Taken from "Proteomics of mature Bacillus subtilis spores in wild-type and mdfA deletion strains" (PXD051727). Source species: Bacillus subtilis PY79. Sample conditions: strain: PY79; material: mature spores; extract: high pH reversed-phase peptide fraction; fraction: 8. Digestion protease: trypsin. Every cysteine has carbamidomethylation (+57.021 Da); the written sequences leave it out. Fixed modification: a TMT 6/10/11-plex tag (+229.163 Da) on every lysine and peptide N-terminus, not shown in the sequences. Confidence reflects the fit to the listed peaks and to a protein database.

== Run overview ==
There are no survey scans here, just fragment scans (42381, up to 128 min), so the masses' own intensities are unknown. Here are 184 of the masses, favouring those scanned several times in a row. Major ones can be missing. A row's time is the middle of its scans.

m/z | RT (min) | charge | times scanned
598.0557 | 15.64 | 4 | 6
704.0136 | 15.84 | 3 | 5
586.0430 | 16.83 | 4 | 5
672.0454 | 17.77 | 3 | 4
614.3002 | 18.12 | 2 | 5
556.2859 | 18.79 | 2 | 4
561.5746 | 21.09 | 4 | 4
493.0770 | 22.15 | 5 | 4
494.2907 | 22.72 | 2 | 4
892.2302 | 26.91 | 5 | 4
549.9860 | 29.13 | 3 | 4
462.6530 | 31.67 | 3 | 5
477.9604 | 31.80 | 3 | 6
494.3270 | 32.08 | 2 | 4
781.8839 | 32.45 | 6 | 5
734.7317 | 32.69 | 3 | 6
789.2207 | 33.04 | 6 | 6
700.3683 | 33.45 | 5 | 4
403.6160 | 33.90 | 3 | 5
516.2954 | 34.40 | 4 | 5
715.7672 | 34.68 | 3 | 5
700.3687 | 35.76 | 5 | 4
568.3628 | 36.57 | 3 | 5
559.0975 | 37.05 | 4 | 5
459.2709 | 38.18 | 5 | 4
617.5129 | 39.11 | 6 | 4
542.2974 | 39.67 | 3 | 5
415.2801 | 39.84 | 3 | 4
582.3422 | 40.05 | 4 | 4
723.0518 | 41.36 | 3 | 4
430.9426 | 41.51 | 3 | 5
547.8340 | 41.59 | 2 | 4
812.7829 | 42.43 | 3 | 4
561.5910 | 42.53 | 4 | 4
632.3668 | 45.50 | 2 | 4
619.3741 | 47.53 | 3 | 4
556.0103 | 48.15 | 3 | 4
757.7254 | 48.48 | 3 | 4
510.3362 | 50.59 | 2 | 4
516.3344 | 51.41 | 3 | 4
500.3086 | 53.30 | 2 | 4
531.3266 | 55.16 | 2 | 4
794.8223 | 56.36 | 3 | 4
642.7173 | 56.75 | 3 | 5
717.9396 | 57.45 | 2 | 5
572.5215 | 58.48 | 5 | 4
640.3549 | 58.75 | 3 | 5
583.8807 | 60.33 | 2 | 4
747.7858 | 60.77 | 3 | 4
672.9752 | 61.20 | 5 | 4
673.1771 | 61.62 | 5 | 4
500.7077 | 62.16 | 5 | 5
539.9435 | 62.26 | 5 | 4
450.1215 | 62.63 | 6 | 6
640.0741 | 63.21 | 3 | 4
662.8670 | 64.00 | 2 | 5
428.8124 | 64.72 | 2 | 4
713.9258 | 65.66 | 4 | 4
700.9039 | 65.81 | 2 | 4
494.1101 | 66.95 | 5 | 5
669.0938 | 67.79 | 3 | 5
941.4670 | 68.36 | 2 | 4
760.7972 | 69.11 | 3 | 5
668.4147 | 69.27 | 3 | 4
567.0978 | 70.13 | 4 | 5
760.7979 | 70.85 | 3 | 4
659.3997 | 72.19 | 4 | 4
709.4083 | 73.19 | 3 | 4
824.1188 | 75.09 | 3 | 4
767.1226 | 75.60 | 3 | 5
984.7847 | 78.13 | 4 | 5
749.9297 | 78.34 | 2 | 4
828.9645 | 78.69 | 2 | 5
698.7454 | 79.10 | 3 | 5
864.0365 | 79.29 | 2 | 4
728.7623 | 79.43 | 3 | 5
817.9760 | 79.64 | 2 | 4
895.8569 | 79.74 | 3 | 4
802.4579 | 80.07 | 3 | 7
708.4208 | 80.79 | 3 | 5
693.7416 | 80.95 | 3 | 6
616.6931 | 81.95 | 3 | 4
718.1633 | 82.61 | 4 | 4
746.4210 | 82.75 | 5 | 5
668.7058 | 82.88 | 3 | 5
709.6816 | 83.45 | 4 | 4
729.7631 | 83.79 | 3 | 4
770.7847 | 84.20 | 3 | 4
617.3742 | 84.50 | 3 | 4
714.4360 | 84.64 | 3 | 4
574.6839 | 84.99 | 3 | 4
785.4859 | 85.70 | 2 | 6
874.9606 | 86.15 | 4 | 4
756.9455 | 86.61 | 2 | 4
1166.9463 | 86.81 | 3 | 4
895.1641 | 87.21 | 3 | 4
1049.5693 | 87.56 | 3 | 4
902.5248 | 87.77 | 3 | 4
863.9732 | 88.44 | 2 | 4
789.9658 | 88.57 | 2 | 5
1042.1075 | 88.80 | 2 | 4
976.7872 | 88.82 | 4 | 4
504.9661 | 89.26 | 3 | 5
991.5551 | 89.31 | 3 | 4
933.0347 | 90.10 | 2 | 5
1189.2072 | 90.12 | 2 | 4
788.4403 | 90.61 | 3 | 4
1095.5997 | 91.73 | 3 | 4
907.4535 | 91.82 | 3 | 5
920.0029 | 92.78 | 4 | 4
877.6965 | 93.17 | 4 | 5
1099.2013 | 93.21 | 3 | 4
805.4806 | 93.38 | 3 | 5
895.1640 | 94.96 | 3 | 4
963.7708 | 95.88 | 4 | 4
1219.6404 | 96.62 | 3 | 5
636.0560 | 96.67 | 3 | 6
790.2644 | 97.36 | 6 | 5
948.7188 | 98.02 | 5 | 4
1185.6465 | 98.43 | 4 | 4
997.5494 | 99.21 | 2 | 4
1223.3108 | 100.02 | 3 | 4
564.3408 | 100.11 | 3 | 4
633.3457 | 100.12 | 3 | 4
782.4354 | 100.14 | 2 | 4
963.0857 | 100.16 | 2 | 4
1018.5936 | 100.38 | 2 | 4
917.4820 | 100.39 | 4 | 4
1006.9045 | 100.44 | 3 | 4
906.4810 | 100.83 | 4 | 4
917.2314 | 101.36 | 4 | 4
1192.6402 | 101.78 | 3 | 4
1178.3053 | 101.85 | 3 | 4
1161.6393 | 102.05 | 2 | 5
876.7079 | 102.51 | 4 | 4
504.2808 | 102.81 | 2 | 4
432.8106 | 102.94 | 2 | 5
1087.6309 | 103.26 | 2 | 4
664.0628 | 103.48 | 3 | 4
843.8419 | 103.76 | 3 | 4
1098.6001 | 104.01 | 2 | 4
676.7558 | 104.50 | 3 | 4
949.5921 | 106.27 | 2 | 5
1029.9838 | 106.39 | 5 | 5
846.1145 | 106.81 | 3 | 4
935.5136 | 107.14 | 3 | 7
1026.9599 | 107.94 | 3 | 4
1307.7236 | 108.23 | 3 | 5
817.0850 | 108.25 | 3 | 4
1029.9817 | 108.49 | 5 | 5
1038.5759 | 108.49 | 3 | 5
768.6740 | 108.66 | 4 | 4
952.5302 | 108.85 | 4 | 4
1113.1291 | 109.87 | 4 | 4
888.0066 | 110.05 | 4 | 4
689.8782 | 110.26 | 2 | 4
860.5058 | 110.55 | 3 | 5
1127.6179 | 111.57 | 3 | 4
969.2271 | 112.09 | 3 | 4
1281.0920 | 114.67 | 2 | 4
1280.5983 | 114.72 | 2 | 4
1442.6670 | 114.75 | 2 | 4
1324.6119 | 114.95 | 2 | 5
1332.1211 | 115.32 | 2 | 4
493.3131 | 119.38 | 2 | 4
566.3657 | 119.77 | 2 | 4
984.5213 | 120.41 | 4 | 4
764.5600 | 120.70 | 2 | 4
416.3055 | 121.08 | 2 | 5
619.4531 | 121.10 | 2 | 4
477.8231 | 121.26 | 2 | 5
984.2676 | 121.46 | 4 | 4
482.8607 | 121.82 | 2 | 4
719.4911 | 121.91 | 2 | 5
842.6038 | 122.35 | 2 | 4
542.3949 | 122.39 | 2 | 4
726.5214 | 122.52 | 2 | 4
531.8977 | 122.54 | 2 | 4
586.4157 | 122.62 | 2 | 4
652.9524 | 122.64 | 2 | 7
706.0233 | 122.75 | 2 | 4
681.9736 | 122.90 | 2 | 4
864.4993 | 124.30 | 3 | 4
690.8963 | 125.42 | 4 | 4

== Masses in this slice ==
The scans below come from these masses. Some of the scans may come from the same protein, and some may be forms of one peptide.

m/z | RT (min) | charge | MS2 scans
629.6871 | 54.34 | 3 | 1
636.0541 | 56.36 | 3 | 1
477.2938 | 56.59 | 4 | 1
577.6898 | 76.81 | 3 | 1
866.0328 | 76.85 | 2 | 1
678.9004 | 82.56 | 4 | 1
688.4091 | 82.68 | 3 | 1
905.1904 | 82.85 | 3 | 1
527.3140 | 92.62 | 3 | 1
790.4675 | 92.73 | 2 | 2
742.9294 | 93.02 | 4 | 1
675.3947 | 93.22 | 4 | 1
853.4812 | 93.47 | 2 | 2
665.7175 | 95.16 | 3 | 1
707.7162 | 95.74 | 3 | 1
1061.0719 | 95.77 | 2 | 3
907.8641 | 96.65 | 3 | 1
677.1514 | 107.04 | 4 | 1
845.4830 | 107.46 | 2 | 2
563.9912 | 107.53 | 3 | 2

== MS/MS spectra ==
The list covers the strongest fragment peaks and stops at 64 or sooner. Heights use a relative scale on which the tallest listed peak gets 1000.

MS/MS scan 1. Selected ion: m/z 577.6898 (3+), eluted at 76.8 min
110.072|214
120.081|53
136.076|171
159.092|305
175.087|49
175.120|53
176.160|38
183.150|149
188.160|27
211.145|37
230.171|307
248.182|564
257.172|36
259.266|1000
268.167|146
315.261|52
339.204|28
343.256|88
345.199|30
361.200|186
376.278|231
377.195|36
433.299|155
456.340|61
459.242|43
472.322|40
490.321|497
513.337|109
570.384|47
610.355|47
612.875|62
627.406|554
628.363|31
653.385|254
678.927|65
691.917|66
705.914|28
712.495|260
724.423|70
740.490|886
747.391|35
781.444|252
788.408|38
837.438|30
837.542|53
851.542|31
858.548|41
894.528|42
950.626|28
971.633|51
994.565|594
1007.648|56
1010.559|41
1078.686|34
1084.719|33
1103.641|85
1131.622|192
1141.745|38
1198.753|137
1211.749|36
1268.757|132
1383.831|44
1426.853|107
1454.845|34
Peak assignments:
376.278: y1
433.299: y2
490.321: y3
653.385: y4
724.423: y5
781.444: y6
894.528: y7
343.256: b1
456.340: b2
570.384: b4
627.406: b5
740.490: b6
837.542: b7
950.626: b8
1007.648: b9
1078.686: b10
315.261: a1
712.495: a6
268.167: internal GLP
339.204: internal PIGA
136.076: Y immonium
230.171: intact tag
Suggested sequence: IIGGGLPIGAYGGK, confident

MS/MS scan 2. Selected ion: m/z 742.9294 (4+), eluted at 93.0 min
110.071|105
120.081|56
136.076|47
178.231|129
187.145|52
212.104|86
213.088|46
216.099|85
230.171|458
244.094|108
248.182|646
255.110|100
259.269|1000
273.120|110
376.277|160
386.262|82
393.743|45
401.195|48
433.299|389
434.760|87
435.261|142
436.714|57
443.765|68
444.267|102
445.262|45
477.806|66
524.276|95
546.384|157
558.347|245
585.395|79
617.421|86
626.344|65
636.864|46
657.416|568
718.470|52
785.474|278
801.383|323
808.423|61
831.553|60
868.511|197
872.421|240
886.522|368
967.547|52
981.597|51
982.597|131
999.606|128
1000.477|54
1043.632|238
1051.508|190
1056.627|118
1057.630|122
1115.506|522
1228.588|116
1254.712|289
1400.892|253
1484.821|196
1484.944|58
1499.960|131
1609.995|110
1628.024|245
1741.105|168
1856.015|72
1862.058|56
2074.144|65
Peak assignments:
376.277: y1
433.299: y2
546.384: y3
617.421: y4
718.470: y5
831.553: y6
1043.632: y8
1400.892: y9
1499.960: y10
1628.024: y11
1741.105: y12
524.276: b2
801.383: b5
872.421: b6
1000.477: b7
1115.506: b8
1228.588: b9
808.423: b6-CH4SO
1051.508: b8-CH4SO
1862.058: b13-CH4SO
2074.144: b15-CH4SO
585.395: internal QVK
120.081: F immonium
136.076: Y immonium
230.171: intact tag
Suggested sequence: FM[+15.9949]YGGAQDLLQVKPDLTALGK, probable

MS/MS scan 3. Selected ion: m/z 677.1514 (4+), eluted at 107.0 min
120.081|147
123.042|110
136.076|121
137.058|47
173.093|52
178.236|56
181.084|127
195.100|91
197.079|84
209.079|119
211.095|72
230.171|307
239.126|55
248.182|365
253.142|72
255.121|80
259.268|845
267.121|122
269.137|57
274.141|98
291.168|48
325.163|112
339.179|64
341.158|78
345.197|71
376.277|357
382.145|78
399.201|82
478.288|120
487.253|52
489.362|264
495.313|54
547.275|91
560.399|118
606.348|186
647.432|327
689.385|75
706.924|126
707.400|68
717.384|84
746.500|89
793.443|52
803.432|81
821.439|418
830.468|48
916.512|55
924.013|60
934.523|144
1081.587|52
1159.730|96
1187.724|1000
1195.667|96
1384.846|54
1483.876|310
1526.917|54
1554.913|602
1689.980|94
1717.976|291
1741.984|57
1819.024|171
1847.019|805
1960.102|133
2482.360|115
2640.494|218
Peak assignments:
376.277: y1
489.362: y2
560.399: y3
647.432: y4
746.500: y5
345.197: b1
547.275: b3
717.384: b5
830.468: b6
1187.724: b7
706.924: b9^2
1483.876: b10
1554.913: b11
1717.976: b12
1847.019: b13
924.013: b13^2
1960.102: b14
689.385: a5
1159.730: a7
1526.917: a11
1689.980: a12
1819.024: a13
136.076: Y immonium
230.171: intact tag
Suggested sequence: DMAGLLKPQAAYELVSALK, confident

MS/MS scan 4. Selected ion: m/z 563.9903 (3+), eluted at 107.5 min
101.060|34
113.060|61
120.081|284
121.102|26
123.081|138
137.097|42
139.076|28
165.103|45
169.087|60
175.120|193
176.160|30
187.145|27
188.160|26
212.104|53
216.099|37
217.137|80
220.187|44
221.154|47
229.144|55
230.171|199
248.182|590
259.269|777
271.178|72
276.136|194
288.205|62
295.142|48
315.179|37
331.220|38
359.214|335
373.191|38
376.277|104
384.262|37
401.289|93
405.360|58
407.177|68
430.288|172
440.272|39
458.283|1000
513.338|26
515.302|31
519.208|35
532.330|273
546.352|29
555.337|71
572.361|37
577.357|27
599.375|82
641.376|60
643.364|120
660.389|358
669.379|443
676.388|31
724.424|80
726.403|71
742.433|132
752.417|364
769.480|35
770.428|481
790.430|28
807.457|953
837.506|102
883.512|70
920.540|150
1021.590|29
Peak assignments:
175.120: y1
288.205: y2
401.289: y3
532.330: y4
660.389: y5
807.457: y6
920.540: y7
1021.590: y8
359.214: b1
458.283: b2
555.337: b3
669.379: b4
770.428: b5
883.512: b6
271.178: y2-NH3
384.262: y3-NH3
515.302: y4-NH3
643.364: y5-NH3
790.430: y6-NH3
440.272: b2-H2O
752.417: b5-H2O
331.220: a1
430.288: a2
742.433: a5
212.104: internal PN
216.099: internal NT
276.136: internal FQ
373.191: internal QML
407.177: internal FQM
120.081: F immonium
230.171: intact tag
Suggested sequence: EVPNTLFQMLLR, confident

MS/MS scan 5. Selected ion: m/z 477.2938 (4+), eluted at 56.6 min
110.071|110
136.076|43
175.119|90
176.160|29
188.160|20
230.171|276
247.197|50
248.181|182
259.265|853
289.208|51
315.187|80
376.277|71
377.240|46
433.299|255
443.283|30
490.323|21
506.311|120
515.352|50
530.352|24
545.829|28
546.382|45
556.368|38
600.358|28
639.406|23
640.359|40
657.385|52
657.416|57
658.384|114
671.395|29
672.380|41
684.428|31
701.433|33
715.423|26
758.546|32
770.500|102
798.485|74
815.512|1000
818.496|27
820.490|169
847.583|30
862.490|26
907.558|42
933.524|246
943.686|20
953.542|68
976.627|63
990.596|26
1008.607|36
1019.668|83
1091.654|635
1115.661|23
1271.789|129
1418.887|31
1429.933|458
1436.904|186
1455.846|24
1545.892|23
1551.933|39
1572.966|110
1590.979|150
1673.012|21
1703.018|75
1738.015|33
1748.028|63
Peak assignments:
175.119: y1
815.512: y4
377.240: b1
490.323: b2
847.583: b3
976.627: b4
1091.654: b5
515.352: y2-NH3
701.433: y3-NH3
798.485: y4-NH3
715.423: internal LKED
230.171: intact tag
Suggested sequence: FLKEDPWKR, confident
Further peaks fit a co-eluting peptide: VNITIHTAKPGM[+15.9949]VIGK, 5+, precursor 477.30. Ions: y1 376.277, y2 433.299, b2 443.283, y3 546.382, b3 556.368, b4 657.416, b5 770.500, b6 907.558, b7 1008.607, b9 1436.904, b11 1590.979, b12 1738.015

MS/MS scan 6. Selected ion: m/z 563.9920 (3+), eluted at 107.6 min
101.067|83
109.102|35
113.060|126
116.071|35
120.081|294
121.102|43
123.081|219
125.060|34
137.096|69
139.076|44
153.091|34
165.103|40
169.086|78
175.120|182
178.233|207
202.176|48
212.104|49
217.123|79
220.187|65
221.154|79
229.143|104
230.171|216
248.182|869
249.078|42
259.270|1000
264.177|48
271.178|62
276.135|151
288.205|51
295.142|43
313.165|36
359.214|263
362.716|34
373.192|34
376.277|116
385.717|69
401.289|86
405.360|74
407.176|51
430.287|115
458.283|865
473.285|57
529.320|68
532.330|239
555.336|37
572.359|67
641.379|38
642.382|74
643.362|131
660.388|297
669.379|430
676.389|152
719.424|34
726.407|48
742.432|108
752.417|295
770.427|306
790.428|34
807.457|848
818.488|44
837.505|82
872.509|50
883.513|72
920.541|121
Same precursor as scan 4 and at about the same time. Recurring here: scan 4's b6, y1, y2, y3, y4, y5, y6 and y7.
Peak assignments:
175.120: y1
288.205: y2
401.289: y3
532.330: y4
660.388: y5
807.457: y6
920.541: y7
359.214: b1
458.283: b2
555.336: b3
669.379: b4
770.427: b5
883.513: b6
271.178: y2-NH3
643.362: y5-NH3
790.428: y6-NH3
752.417: b5-H2O
430.287: a2
742.432: a5
212.104: internal PN
276.135: internal FQ
373.192: internal QML
407.176: internal FQM
120.081: F immonium
230.171: intact tag
Suggested sequence: EVPNTLFQMLLR, confident

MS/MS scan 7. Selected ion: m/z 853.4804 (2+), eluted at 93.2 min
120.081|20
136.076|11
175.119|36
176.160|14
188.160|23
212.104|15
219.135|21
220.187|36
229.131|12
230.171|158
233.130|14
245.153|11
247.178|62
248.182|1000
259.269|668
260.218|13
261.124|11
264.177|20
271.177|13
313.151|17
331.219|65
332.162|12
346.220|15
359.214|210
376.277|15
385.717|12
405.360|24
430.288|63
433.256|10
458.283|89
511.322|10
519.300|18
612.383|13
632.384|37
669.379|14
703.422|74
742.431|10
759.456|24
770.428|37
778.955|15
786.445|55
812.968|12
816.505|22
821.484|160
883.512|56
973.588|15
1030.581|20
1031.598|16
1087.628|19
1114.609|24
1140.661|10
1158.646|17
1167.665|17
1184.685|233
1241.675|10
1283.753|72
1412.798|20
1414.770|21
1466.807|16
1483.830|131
Relative to scan 6, this peptide measures about 15.99 Da heavier. The peaks in common include scan 6's b1, b2, b4, b5, b6 and y1.
Peak assignments:
175.119: y1
519.300: y8^2
359.214: b1
458.283: b2
669.379: b4
770.428: b5
883.512: b6
1030.581: b7
1158.646: b8
271.177: y2-NH3
612.383: y5-CH4SO
759.456: y6-CH4SO
973.588: y8-CH4SO
1087.628: y9-CH4SO
1184.685: y10-CH4SO
1283.753: y11-CH4SO
1241.675: b9-CH4SO
331.219: a1
430.288: a2
742.431: a5
821.484: precursor-CH4SO^2
120.081: F immonium
230.171: intact tag
Suggested sequence: EVPNTLFQM[+15.9949]LLR, confident

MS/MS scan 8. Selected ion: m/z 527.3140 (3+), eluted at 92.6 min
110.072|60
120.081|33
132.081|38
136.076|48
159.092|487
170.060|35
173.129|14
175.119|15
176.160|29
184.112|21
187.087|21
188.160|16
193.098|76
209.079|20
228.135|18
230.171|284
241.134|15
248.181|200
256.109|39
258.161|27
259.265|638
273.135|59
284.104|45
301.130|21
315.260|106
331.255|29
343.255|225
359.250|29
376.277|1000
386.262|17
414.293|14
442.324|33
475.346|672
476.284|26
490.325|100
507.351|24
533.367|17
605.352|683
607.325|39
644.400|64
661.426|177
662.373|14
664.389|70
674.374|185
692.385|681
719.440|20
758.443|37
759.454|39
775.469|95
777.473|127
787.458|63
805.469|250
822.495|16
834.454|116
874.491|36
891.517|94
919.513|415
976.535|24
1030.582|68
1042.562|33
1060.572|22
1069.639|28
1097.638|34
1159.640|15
Peak assignments:
376.277: y1
475.346: y2
661.426: y3
775.469: y4
343.255: b1
490.325: b2
605.352: b3
692.385: b4
805.469: b5
919.513: b6
359.250: y1-NH3
644.400: y3-NH3
758.443: y4-NH3
674.374: b4-H2O
787.458: b5-H2O
315.260: a1
664.389: a4
777.473: a5
891.517: a6
228.135: internal LN
273.135: internal NW-CO
301.130: internal NW
120.081: F immonium
159.092: W immonium
230.171: intact tag
Suggested sequence: IFDSLNWVK, confident

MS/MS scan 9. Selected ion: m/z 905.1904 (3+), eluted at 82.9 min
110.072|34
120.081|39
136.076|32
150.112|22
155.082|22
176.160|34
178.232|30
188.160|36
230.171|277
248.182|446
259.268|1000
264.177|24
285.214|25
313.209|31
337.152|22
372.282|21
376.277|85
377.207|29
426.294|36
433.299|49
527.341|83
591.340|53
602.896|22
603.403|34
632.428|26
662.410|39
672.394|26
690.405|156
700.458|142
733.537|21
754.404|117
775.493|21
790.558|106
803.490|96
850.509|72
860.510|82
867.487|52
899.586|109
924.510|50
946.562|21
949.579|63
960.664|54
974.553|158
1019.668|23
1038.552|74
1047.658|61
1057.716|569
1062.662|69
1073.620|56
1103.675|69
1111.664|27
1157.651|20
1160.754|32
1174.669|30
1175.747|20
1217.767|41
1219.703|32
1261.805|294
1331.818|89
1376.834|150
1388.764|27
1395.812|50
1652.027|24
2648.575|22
Peak assignments:
376.277: y1
733.537: y2
790.558: y3
960.664: y5
1057.716: y6
602.896: y7^2
1261.805: y8
1376.834: y9
377.207: b1
591.340: b3
754.404: b4
867.487: b5
924.510: b6
1038.552: b7
426.294: b2-CH4SO
527.341: b3-CH4SO
690.405: b4-CH4SO
803.490: b5-CH4SO
860.510: b6-CH4SO
974.553: b7-CH4SO
1073.620: b8-CH4SO
1174.669: b9-CH4SO
1388.764: b11-CH4SO
120.081: F immonium
136.076: Y immonium
230.171: intact tag
Suggested sequence: M[+15.9949]LTYIGNVTVN[+0.9840]GFPGIGKK, confident

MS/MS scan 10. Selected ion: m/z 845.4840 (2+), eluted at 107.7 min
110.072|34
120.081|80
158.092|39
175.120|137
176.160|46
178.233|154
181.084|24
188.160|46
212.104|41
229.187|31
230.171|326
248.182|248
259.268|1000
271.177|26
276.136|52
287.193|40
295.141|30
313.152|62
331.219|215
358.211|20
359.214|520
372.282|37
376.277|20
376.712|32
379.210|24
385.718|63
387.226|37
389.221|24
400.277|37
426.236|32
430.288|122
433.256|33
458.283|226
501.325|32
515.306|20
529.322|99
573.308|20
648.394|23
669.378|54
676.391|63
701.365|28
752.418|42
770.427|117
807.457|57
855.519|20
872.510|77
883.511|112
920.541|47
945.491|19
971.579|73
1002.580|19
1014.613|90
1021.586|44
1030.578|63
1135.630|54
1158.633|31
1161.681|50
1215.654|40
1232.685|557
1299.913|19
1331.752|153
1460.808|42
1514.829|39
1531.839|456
Same neutral mass as scan 6, in a different charge state and at about the same time. Recurring here: scan 6's b1, b2, b4, b5, b6, y1, y6 and y7.
Peak assignments:
175.120: y1
807.457: y6
920.541: y7
1021.586: y8
1135.630: y9
1232.685: y10
1331.752: y11
359.214: b1
458.283: b2
669.378: b4
770.427: b5
883.511: b6
1030.578: b7
1158.633: b8
158.092: y1-NH3
271.177: y2-NH3
515.306: y4-NH3
1215.654: y10-NH3
752.418: b5-H2O
331.219: a1
430.288: a2
855.519: a6
1002.580: a7
212.104: internal PN
276.136: internal FQ
295.141: internal PNT-H2O
313.152: internal PNT
389.221: internal LFQ
426.236: internal PNTL
573.308: internal PNTLF
701.365: internal PNTLFQ
120.081: F immonium
230.171: intact tag
Suggested sequence: EVPNTLFQMLLR, confident
Further peaks fit a co-eluting peptide: GLEFPVVFVAGLGR, 2+, precursor 845.50. Ions: b2 400.277, b3 529.322, b4 676.391, b6 872.510, b7 971.579, y10 1014.613, y11 1161.681

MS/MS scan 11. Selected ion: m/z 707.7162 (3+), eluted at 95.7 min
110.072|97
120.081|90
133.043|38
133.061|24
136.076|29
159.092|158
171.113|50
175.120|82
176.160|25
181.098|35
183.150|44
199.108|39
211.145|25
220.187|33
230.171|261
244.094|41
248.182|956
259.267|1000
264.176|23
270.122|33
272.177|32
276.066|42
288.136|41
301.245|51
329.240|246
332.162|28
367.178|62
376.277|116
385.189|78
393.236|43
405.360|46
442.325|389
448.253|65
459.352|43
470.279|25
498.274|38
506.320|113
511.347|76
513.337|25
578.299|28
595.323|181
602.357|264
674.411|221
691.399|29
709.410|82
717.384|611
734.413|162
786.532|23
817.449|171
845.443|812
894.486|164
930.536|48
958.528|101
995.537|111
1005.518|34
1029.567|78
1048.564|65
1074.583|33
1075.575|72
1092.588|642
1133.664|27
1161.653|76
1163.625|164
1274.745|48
Peak assignments:
175.120: y1
448.253: y4
595.323: y5
894.486: y7
995.537: y8
498.274: y8^2
1092.588: y9
1163.625: y10
329.240: b1
442.325: b2
602.357: b3
717.384: b4
845.443: b5
958.528: b6
1029.567: b7
578.299: y5-NH3
1074.583: y9-H2O
301.245: a1
817.449: a5
930.536: a6
171.113: internal PT-CO
181.098: internal PT-H2O
199.108: internal PT
244.094: internal DQ
276.066: internal CD
288.136: internal TW
367.178: internal PTW-H2O
385.189: internal PTW
120.081: F immonium
133.043: C(cam) immonium
159.092: W immonium
230.171: intact tag
Suggested sequence: VICDQIAPTWIFTTAR, confident

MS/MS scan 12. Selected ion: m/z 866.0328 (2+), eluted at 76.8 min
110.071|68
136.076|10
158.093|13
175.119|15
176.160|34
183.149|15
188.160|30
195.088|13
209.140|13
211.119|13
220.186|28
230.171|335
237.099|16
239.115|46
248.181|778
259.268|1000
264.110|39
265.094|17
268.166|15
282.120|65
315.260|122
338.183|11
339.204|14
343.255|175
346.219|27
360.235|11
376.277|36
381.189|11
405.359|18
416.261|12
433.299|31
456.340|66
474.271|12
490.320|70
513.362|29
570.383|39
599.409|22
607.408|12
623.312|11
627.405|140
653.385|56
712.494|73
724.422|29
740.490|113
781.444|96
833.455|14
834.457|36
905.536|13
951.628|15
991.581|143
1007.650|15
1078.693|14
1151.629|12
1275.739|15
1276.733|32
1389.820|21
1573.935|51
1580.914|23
The same neutral mass as scan 1, in a different charge state and at about the same time. Shared peaks include that scan's b9, b10, y1, y2, y3, y4, y5 and y6.
Peak assignments:
376.277: y1
433.299: y2
490.320: y3
653.385: y4
724.422: y5
781.444: y6
991.581: y8
1275.739: y12
343.255: b1
456.340: b2
513.362: b3
570.383: b4
627.405: b5
740.490: b6
1007.650: b9
1078.693: b10
315.260: a1
599.409: a5
712.494: a6
268.166: internal GLP
339.204: internal PIGA
136.076: Y immonium
230.171: intact tag
Suggested sequence: IIGGGLPIGAYGGK, confident

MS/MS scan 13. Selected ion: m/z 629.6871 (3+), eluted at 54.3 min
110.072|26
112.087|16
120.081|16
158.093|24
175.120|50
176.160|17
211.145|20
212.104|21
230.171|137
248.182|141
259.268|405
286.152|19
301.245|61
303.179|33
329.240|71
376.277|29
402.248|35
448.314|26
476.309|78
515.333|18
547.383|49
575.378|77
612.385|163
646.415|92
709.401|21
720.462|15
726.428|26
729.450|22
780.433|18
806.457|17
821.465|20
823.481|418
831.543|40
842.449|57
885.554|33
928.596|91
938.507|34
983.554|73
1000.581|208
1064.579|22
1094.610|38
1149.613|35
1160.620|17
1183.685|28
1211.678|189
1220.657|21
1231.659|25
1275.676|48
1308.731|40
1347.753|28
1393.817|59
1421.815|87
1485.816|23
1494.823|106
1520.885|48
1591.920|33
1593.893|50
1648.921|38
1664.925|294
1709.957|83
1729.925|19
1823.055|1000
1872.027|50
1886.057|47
Peak assignments:
175.120: y1
303.179: y3
402.248: y4
515.333: y5
612.385: y6
726.428: y7
823.481: y8
938.507: y9
1094.610: y10
329.240: b1
476.309: b2
575.378: b3
646.415: b4
1064.579: b7
1275.676: b9
1485.816: b11
158.093: y1-NH3
286.152: y3-NH3
709.401: y7-NH3
806.457: y8-NH3
1347.753: y13-CH4SO
1494.823: y14-CH4SO
729.450: b5-CH4SO
885.554: b6-CH4SO
1000.581: b7-CH4SO
1211.678: b9-CH4SO
1308.731: b10-CH4SO
1421.815: b11-CH4SO
1520.885: b12-CH4SO
1591.920: b13-CH4SO
301.245: a1
448.314: a2
547.383: a3
112.087: R-NH3 immonium
120.081: F immonium
230.171: intact tag
Suggested sequence: VFVAM[+15.9949]RDPNPLVAGR, confident

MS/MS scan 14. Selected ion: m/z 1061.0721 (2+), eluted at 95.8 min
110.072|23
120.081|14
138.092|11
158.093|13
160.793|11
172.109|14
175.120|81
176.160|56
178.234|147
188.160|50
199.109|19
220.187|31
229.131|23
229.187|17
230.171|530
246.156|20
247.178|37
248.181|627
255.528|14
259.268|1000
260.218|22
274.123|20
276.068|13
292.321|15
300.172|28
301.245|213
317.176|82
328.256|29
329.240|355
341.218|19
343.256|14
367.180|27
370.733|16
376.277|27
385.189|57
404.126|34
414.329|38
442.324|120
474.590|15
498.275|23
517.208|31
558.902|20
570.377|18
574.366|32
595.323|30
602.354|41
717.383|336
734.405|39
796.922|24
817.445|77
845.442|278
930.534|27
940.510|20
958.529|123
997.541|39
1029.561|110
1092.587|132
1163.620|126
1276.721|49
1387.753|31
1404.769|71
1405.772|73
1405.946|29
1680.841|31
The same neutral mass as scan 11, in a different charge state and at about the same time. Recurring here: scan 11's b5, b6, b7, y1, y5, y8^2, y9 and y10.
Peak assignments:
175.120: y1
246.156: y2
595.323: y5
498.275: y8^2
1092.587: y9
1163.620: y10
1276.721: y11
1404.769: y12
329.240: b1
442.324: b2
602.354: b3
717.383: b4
845.442: b5
958.529: b6
1029.561: b7
158.093: y1-NH3
229.131: y2-NH3
1387.753: y12-NH3
940.510: b6-H2O
301.245: a1
414.329: a2
574.366: a3
817.445: a5
930.534: a6
199.109: internal PT
274.123: internal IC
276.068: internal CD
300.172: internal WI
367.180: internal PTW-H2O
385.189: internal PTW
404.126: internal CDQ
517.208: internal ICDQ
120.081: F immonium
230.171: intact tag
1405.772: y12+i
Suggested sequence: VICDQIAPTWIFTTAR, confident

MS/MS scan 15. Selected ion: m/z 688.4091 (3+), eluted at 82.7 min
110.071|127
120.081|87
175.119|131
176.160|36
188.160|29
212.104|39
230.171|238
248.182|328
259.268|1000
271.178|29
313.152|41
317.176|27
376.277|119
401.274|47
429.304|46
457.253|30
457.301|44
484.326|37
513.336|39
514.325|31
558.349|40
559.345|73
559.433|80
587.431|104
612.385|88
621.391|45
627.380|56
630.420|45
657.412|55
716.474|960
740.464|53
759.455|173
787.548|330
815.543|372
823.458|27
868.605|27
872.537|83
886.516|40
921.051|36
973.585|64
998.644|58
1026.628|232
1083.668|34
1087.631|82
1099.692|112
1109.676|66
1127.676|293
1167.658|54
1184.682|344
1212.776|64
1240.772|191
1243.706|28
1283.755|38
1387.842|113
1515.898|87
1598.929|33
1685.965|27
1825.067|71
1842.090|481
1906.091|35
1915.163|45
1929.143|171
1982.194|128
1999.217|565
Compared with scan 7, this peptide measures about 357.26 Da heavier. The peaks in common include that scan's y1. Shifted by that mass: that scan's b1 to 716.474 (b2 here), b2 to 815.543 (b3 here), b6 to 1240.772 (b7 here), b7 to 1387.842 (b8 here), b8 to 1515.898 (b9 here).
Peak assignments:
175.119: y1
823.458: y6
587.431: b1
716.474: b2
815.543: b3
1240.772: b7
1387.842: b8
1515.898: b9
271.178: y2-NH3
484.326: y4-CH4SO
612.385: y5-CH4SO
759.455: y6-CH4SO
872.537: y7-CH4SO
973.585: y8-CH4SO
1087.631: y9-CH4SO
1184.682: y10-CH4SO
1283.755: y11-CH4SO
1109.676: b6-H2O
1598.929: b10-CH4SO
559.433: a1
787.548: a3
1212.776: a7
313.152: internal PNT
120.081: F immonium
230.171: intact tag
Suggested sequence: KEVPNTLFQM[+15.9949]LLR, confident

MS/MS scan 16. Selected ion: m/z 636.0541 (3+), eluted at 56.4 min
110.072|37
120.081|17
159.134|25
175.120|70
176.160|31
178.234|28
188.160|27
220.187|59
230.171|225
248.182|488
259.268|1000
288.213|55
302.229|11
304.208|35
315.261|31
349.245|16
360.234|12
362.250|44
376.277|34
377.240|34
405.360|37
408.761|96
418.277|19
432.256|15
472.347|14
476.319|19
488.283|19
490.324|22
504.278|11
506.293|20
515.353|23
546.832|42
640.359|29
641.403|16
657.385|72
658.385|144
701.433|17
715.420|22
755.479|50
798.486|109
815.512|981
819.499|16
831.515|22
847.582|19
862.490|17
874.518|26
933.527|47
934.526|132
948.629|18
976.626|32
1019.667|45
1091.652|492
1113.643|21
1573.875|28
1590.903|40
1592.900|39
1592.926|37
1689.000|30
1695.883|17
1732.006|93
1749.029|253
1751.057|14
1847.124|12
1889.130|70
The same neutral mass as scan 5, in a different charge state and at about the same time. The peaks in common include scan 5's b1, b2, b3, b4, b5, y1 and y4.
Peak assignments:
175.120: y1
815.512: y4
377.240: b1
490.324: b2
847.582: b3
976.626: b4
1091.652: b5
515.353: y2-NH3
701.433: y3-NH3
798.486: y4-NH3
349.245: a1
948.629: a4
641.403: internal PWK
715.420: internal LKED
120.081: F immonium
230.171: intact tag
Suggested sequence: FLKEDPWKR, confident

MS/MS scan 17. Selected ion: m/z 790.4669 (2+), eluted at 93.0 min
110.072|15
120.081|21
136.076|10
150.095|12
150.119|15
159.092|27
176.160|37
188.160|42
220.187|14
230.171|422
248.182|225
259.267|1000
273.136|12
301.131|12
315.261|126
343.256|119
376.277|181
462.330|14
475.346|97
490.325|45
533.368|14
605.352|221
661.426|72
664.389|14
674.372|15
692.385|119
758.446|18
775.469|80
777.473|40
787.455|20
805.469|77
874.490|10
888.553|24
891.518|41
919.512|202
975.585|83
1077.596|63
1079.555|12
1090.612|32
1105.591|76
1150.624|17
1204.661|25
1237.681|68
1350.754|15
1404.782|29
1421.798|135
Same neutral mass as scan 8, at another charge and at about the same time. The peaks in common include that scan's b3, b4, b5, b6, y1, y2, y3 and y4.
Peak assignments:
376.277: y1
475.346: y2
661.426: y3
775.469: y4
888.553: y5
975.585: y6
1090.612: y7
1237.681: y8
343.256: b1
490.325: b2
605.352: b3
692.385: b4
805.469: b5
919.512: b6
1105.591: b7
1204.661: b8
758.446: y4-NH3
674.372: b4-H2O
787.455: b5-H2O
315.261: a1
462.330: a2
664.389: a4
777.473: a5
891.518: a6
1077.596: a7
273.136: internal NW-CO
301.131: internal NW
120.081: F immonium
159.092: W immonium
230.171: intact tag
Suggested sequence: IFDSLNWVK, confident

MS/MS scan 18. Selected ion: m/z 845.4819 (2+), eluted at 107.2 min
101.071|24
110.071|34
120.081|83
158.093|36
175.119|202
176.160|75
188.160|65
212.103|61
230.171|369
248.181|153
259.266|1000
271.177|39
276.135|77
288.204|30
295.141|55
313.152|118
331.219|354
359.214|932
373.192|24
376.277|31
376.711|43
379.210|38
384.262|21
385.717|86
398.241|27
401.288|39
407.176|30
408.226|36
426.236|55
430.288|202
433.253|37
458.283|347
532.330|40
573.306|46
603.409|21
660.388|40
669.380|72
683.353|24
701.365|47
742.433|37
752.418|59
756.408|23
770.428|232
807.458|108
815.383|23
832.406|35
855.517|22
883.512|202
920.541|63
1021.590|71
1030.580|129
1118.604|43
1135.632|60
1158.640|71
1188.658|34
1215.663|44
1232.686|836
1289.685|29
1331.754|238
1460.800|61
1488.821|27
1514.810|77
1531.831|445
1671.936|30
The same neutral mass as scan 4, at another charge and at about the same time. Recurring here: that scan's y1, y2, y3, y4, y5, y6, y7 and y8.
Peak assignments:
175.119: y1
288.204: y2
401.288: y3
532.330: y4
660.388: y5
807.458: y6
920.541: y7
1021.590: y8
1135.632: y9
1232.686: y10
1331.754: y11
359.214: b1
458.283: b2
669.380: b4
770.428: b5
883.512: b6
1030.580: b7
1158.640: b8
1289.685: b9
158.093: y1-NH3
271.177: y2-NH3
384.262: y3-NH3
1118.604: y9-NH3
1215.663: y10-NH3
752.418: b5-H2O
331.219: a1
430.288: a2
742.433: a5
855.517: a6
212.103: internal PN
276.135: internal FQ
295.141: internal PNT-H2O
313.152: internal PNT
373.192: internal QML
407.176: internal FQM
426.236: internal PNTL
573.306: internal PNTLF
701.365: internal PNTLFQ
101.071: Q immonium
120.081: F immonium
230.171: intact tag
Suggested sequence: EVPNTLFQMLLR, confident

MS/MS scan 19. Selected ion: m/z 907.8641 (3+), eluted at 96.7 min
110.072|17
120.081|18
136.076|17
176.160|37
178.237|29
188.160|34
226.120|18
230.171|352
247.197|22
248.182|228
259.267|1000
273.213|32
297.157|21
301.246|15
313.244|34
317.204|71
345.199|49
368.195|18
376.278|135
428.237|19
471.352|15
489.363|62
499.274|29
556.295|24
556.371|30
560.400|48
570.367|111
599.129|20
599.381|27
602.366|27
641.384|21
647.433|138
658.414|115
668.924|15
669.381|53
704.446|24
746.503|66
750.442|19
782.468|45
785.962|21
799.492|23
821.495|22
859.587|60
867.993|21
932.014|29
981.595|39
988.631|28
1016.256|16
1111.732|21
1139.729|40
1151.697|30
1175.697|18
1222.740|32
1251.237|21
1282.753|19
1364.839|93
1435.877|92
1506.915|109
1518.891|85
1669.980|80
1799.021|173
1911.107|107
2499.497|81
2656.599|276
Against scan 3, the neutral mass is about 15.99 Da heavier. Shared peaks include that scan's b1, y1, y2, y3, y4 and y5. Moved by the same mass, divided by the ion's charge: that scan's b13^2 to 932.014.
Peak assignments:
376.278: y1
489.363: y2
560.400: y3
647.433: y4
746.503: y5
859.587: y6
988.631: y7
1151.697: y8
1222.740: y9
1518.891: y12
345.199: b1
602.366: b7^2
750.442: b10^2
785.962: b11^2
932.014: b13^2
471.352: y2-H2O
428.237: b2-CH4SO
499.274: b3-CH4SO
556.295: b4-CH4SO
669.381: b5-CH4SO
782.468: b6-CH4SO
1139.729: b7-CH4SO
1364.839: b9-CH4SO
1435.877: b10-CH4SO
1506.915: b11-CH4SO
1669.980: b12-CH4SO
1799.021: b13-CH4SO
317.204: a1
297.157: internal PQA
368.195: internal PQAA
136.076: Y immonium
230.171: intact tag
Suggested sequence: DM[+15.9949]AGLLKPQAAYELVSALK, confident

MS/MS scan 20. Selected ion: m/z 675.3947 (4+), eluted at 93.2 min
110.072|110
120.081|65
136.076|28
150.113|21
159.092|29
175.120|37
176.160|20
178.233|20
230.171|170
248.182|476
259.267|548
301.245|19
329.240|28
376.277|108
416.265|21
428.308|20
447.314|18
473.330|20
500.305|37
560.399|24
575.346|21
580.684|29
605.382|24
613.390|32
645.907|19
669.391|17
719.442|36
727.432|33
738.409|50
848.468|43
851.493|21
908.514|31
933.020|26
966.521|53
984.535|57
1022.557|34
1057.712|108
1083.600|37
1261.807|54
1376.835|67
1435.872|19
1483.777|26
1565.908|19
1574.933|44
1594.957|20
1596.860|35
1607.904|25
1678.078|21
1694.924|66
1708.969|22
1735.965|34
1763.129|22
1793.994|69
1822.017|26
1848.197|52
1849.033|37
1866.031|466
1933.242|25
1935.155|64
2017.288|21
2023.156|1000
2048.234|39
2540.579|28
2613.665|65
Peak assignments:
376.277: y1
1057.712: y6
1261.807: y8
1376.835: y9
575.346: b3
738.409: b4
851.493: b5
908.514: b6
1022.557: b7
120.081: F immonium
136.076: Y immonium
230.171: intact tag
Suggested sequence: MLTYIGNVTVN[+0.9840]GFPGIGKK selected as M+1, likely

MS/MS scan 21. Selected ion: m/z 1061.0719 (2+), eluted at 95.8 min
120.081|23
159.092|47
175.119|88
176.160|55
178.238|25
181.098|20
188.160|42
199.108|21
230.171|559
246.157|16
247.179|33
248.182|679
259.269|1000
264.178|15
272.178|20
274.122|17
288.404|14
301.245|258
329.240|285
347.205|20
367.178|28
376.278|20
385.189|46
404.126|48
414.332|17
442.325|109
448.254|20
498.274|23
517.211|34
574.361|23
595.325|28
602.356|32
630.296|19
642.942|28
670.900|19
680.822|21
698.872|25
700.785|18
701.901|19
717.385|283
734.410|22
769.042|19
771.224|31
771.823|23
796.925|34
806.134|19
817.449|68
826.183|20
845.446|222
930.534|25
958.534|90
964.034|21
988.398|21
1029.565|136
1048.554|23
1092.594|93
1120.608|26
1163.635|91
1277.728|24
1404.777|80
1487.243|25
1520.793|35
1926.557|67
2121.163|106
Same precursor as scan 14 and at about the same time. Recurring here: that scan's b7, y1, y2, y5, y8^2, y9, y10 and y12.
Peak assignments:
175.119: y1
246.157: y2
347.205: y3
448.254: y4
595.325: y5
498.274: y8^2
1092.594: y9
1163.635: y10
1404.777: y12
329.240: b1
442.325: b2
602.356: b3
717.385: b4
845.446: b5
958.534: b6
1029.565: b7
301.245: a1
414.332: a2
574.361: a3
817.449: a5
930.534: a6
2121.163: precursor
367.178: internal PTW-H2O
385.189: internal PTW
404.126: internal CDQ
517.211: internal ICDQ
120.081: F immonium
159.092: W immonium
230.171: intact tag
Suggested sequence: VICDQIAPTWIFTTAR, confident

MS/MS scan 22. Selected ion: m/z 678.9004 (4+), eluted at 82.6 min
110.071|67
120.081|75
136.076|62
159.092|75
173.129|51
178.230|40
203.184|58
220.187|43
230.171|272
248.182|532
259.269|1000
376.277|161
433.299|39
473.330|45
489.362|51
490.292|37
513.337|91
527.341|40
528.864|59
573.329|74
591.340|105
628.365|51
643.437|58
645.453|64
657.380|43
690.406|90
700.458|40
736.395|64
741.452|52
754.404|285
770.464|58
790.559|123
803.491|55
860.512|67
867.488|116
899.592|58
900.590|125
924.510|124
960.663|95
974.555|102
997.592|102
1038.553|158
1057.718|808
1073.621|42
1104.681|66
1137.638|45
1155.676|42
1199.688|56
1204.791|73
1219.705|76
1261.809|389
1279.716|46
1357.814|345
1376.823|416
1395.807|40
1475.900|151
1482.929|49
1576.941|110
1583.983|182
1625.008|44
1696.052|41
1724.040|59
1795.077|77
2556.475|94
Compared with scan 9, the neutral mass is about 0.98 Da lighter. Shared peaks include that scan's b5, b6, b7, y1, y3, y5, y6 and y8.
Peak assignments:
376.277: y1
790.559: y3
960.663: y5
1057.718: y6
1204.791: y7
1261.809: y8
490.292: b2
591.340: b3
754.404: b4
867.488: b5
924.510: b6
1038.553: b7
527.341: b3-CH4SO
573.329: b3-H2O
690.406: b4-CH4SO
736.395: b4-H2O
803.491: b5-CH4SO
860.512: b6-CH4SO
974.555: b7-CH4SO
1073.621: b8-CH4SO
120.081: F immonium
136.076: Y immonium
230.171: intact tag
Suggested sequence: M[+15.9949]LTYIGNVTVNGFPGIGKK, confident

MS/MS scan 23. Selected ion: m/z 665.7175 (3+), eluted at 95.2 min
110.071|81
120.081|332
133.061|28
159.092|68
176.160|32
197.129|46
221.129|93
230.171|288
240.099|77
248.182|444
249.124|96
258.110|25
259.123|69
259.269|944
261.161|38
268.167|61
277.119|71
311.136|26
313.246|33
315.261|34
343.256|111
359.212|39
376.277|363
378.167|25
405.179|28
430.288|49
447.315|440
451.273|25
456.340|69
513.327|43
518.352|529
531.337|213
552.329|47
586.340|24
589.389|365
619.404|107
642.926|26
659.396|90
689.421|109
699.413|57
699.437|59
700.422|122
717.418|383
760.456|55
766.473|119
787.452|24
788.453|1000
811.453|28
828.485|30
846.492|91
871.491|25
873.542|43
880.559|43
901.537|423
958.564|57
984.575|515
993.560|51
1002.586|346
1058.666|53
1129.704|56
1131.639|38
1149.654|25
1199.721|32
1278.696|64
Peak assignments:
376.277: y1
447.315: y2
518.352: y3
589.389: y4
846.492: y6
993.560: y7
343.256: b1
430.288: b2
531.337: b3
717.418: b4
788.453: b5
901.537: b6
1002.586: b7
1149.654: b8
1278.696: b9
700.422: y5-NH3
828.485: y6-H2O
513.327: b3-H2O
984.575: b7-H2O
1131.639: b8-H2O
315.261: a1
689.421: a4
760.456: a5
873.542: a6
221.129: internal TF-CO
240.099: internal EQ-H2O
249.124: internal TF
258.110: internal EQ
277.119: internal FE
378.167: internal TFE
405.179: internal FEQ
120.081: F immonium
159.092: W immonium
230.171: intact tag
Suggested sequence: LSTWALTFEQAAAK, confident

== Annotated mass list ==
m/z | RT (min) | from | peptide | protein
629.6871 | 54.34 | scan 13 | VFVAM[+15.9949]RDPNPLVAGR | ribD
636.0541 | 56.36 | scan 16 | FLKEDPWKR | pyc
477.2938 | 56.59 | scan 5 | FLKEDPWKR | pyc
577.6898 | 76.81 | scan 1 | IIGGGLPIGAYGGK | gsaB
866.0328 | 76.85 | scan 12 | IIGGGLPIGAYGGK | gsaB
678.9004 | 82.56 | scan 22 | M[+15.9949]LTYIGNVTVNGFPGIGKK | pyc
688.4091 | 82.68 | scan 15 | KEVPNTLFQM[+15.9949]LLR | pyc
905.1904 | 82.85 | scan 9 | M[+15.9949]LTYIGNVTVN[+0.9840]GFPGIGKK | pyc
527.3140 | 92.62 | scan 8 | IFDSLNWVK | pyc
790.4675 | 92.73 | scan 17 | IFDSLNWVK | pyc
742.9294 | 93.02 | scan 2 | FM[+15.9949]YGGAQDLLQVKPDLTALGK | gsaB
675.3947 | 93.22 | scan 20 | MLTYIGNVTVN[+0.9840]GFPGIGKK selected as M+1 (uncertain) | pyc, if the peptide is right
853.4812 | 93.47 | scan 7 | EVPNTLFQM[+15.9949]LLR | pyc
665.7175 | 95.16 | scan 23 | LSTWALTFEQAAAK | pyc
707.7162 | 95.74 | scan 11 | VICDQIAPTWIFTTAR | ribD
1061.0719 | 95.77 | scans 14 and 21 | VICDQIAPTWIFTTAR | ribD
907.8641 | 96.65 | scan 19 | DM[+15.9949]AGLLKPQAAYELVSALK | pyc
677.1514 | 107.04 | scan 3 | DMAGLLKPQAAYELVSALK | pyc
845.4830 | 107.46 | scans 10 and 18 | EVPNTLFQMLLR | pyc
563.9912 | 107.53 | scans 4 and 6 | EVPNTLFQMLLR | pyc

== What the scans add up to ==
- Scans 1, 2 and 12: 2 peptides of Glutamate-1-semialdehyde 2,1-aminomutase 2 (gsaB, P71084). These scans cover residues 247-281 of its 429 residues.
- Scans 3, 4, 5, 6, 7, 8, 9, 10, 15, 16, 17, 18, 19, 22 and 23: 7 peptides of Pyruvate carboxylase (pyc, Q9KWU4). These scans cover residues 400-413, 471-489, 589-597, 603-615, 647-655 and 713-731 of its 1148 residues. Scan 20 may belong here too.
- Scans 11, 13, 14 and 21: 2 peptides of Riboflavin biosynthesis protein RibD (ribD, P17618). These scans cover residues 95-109 and 231-246 of its 361 residues.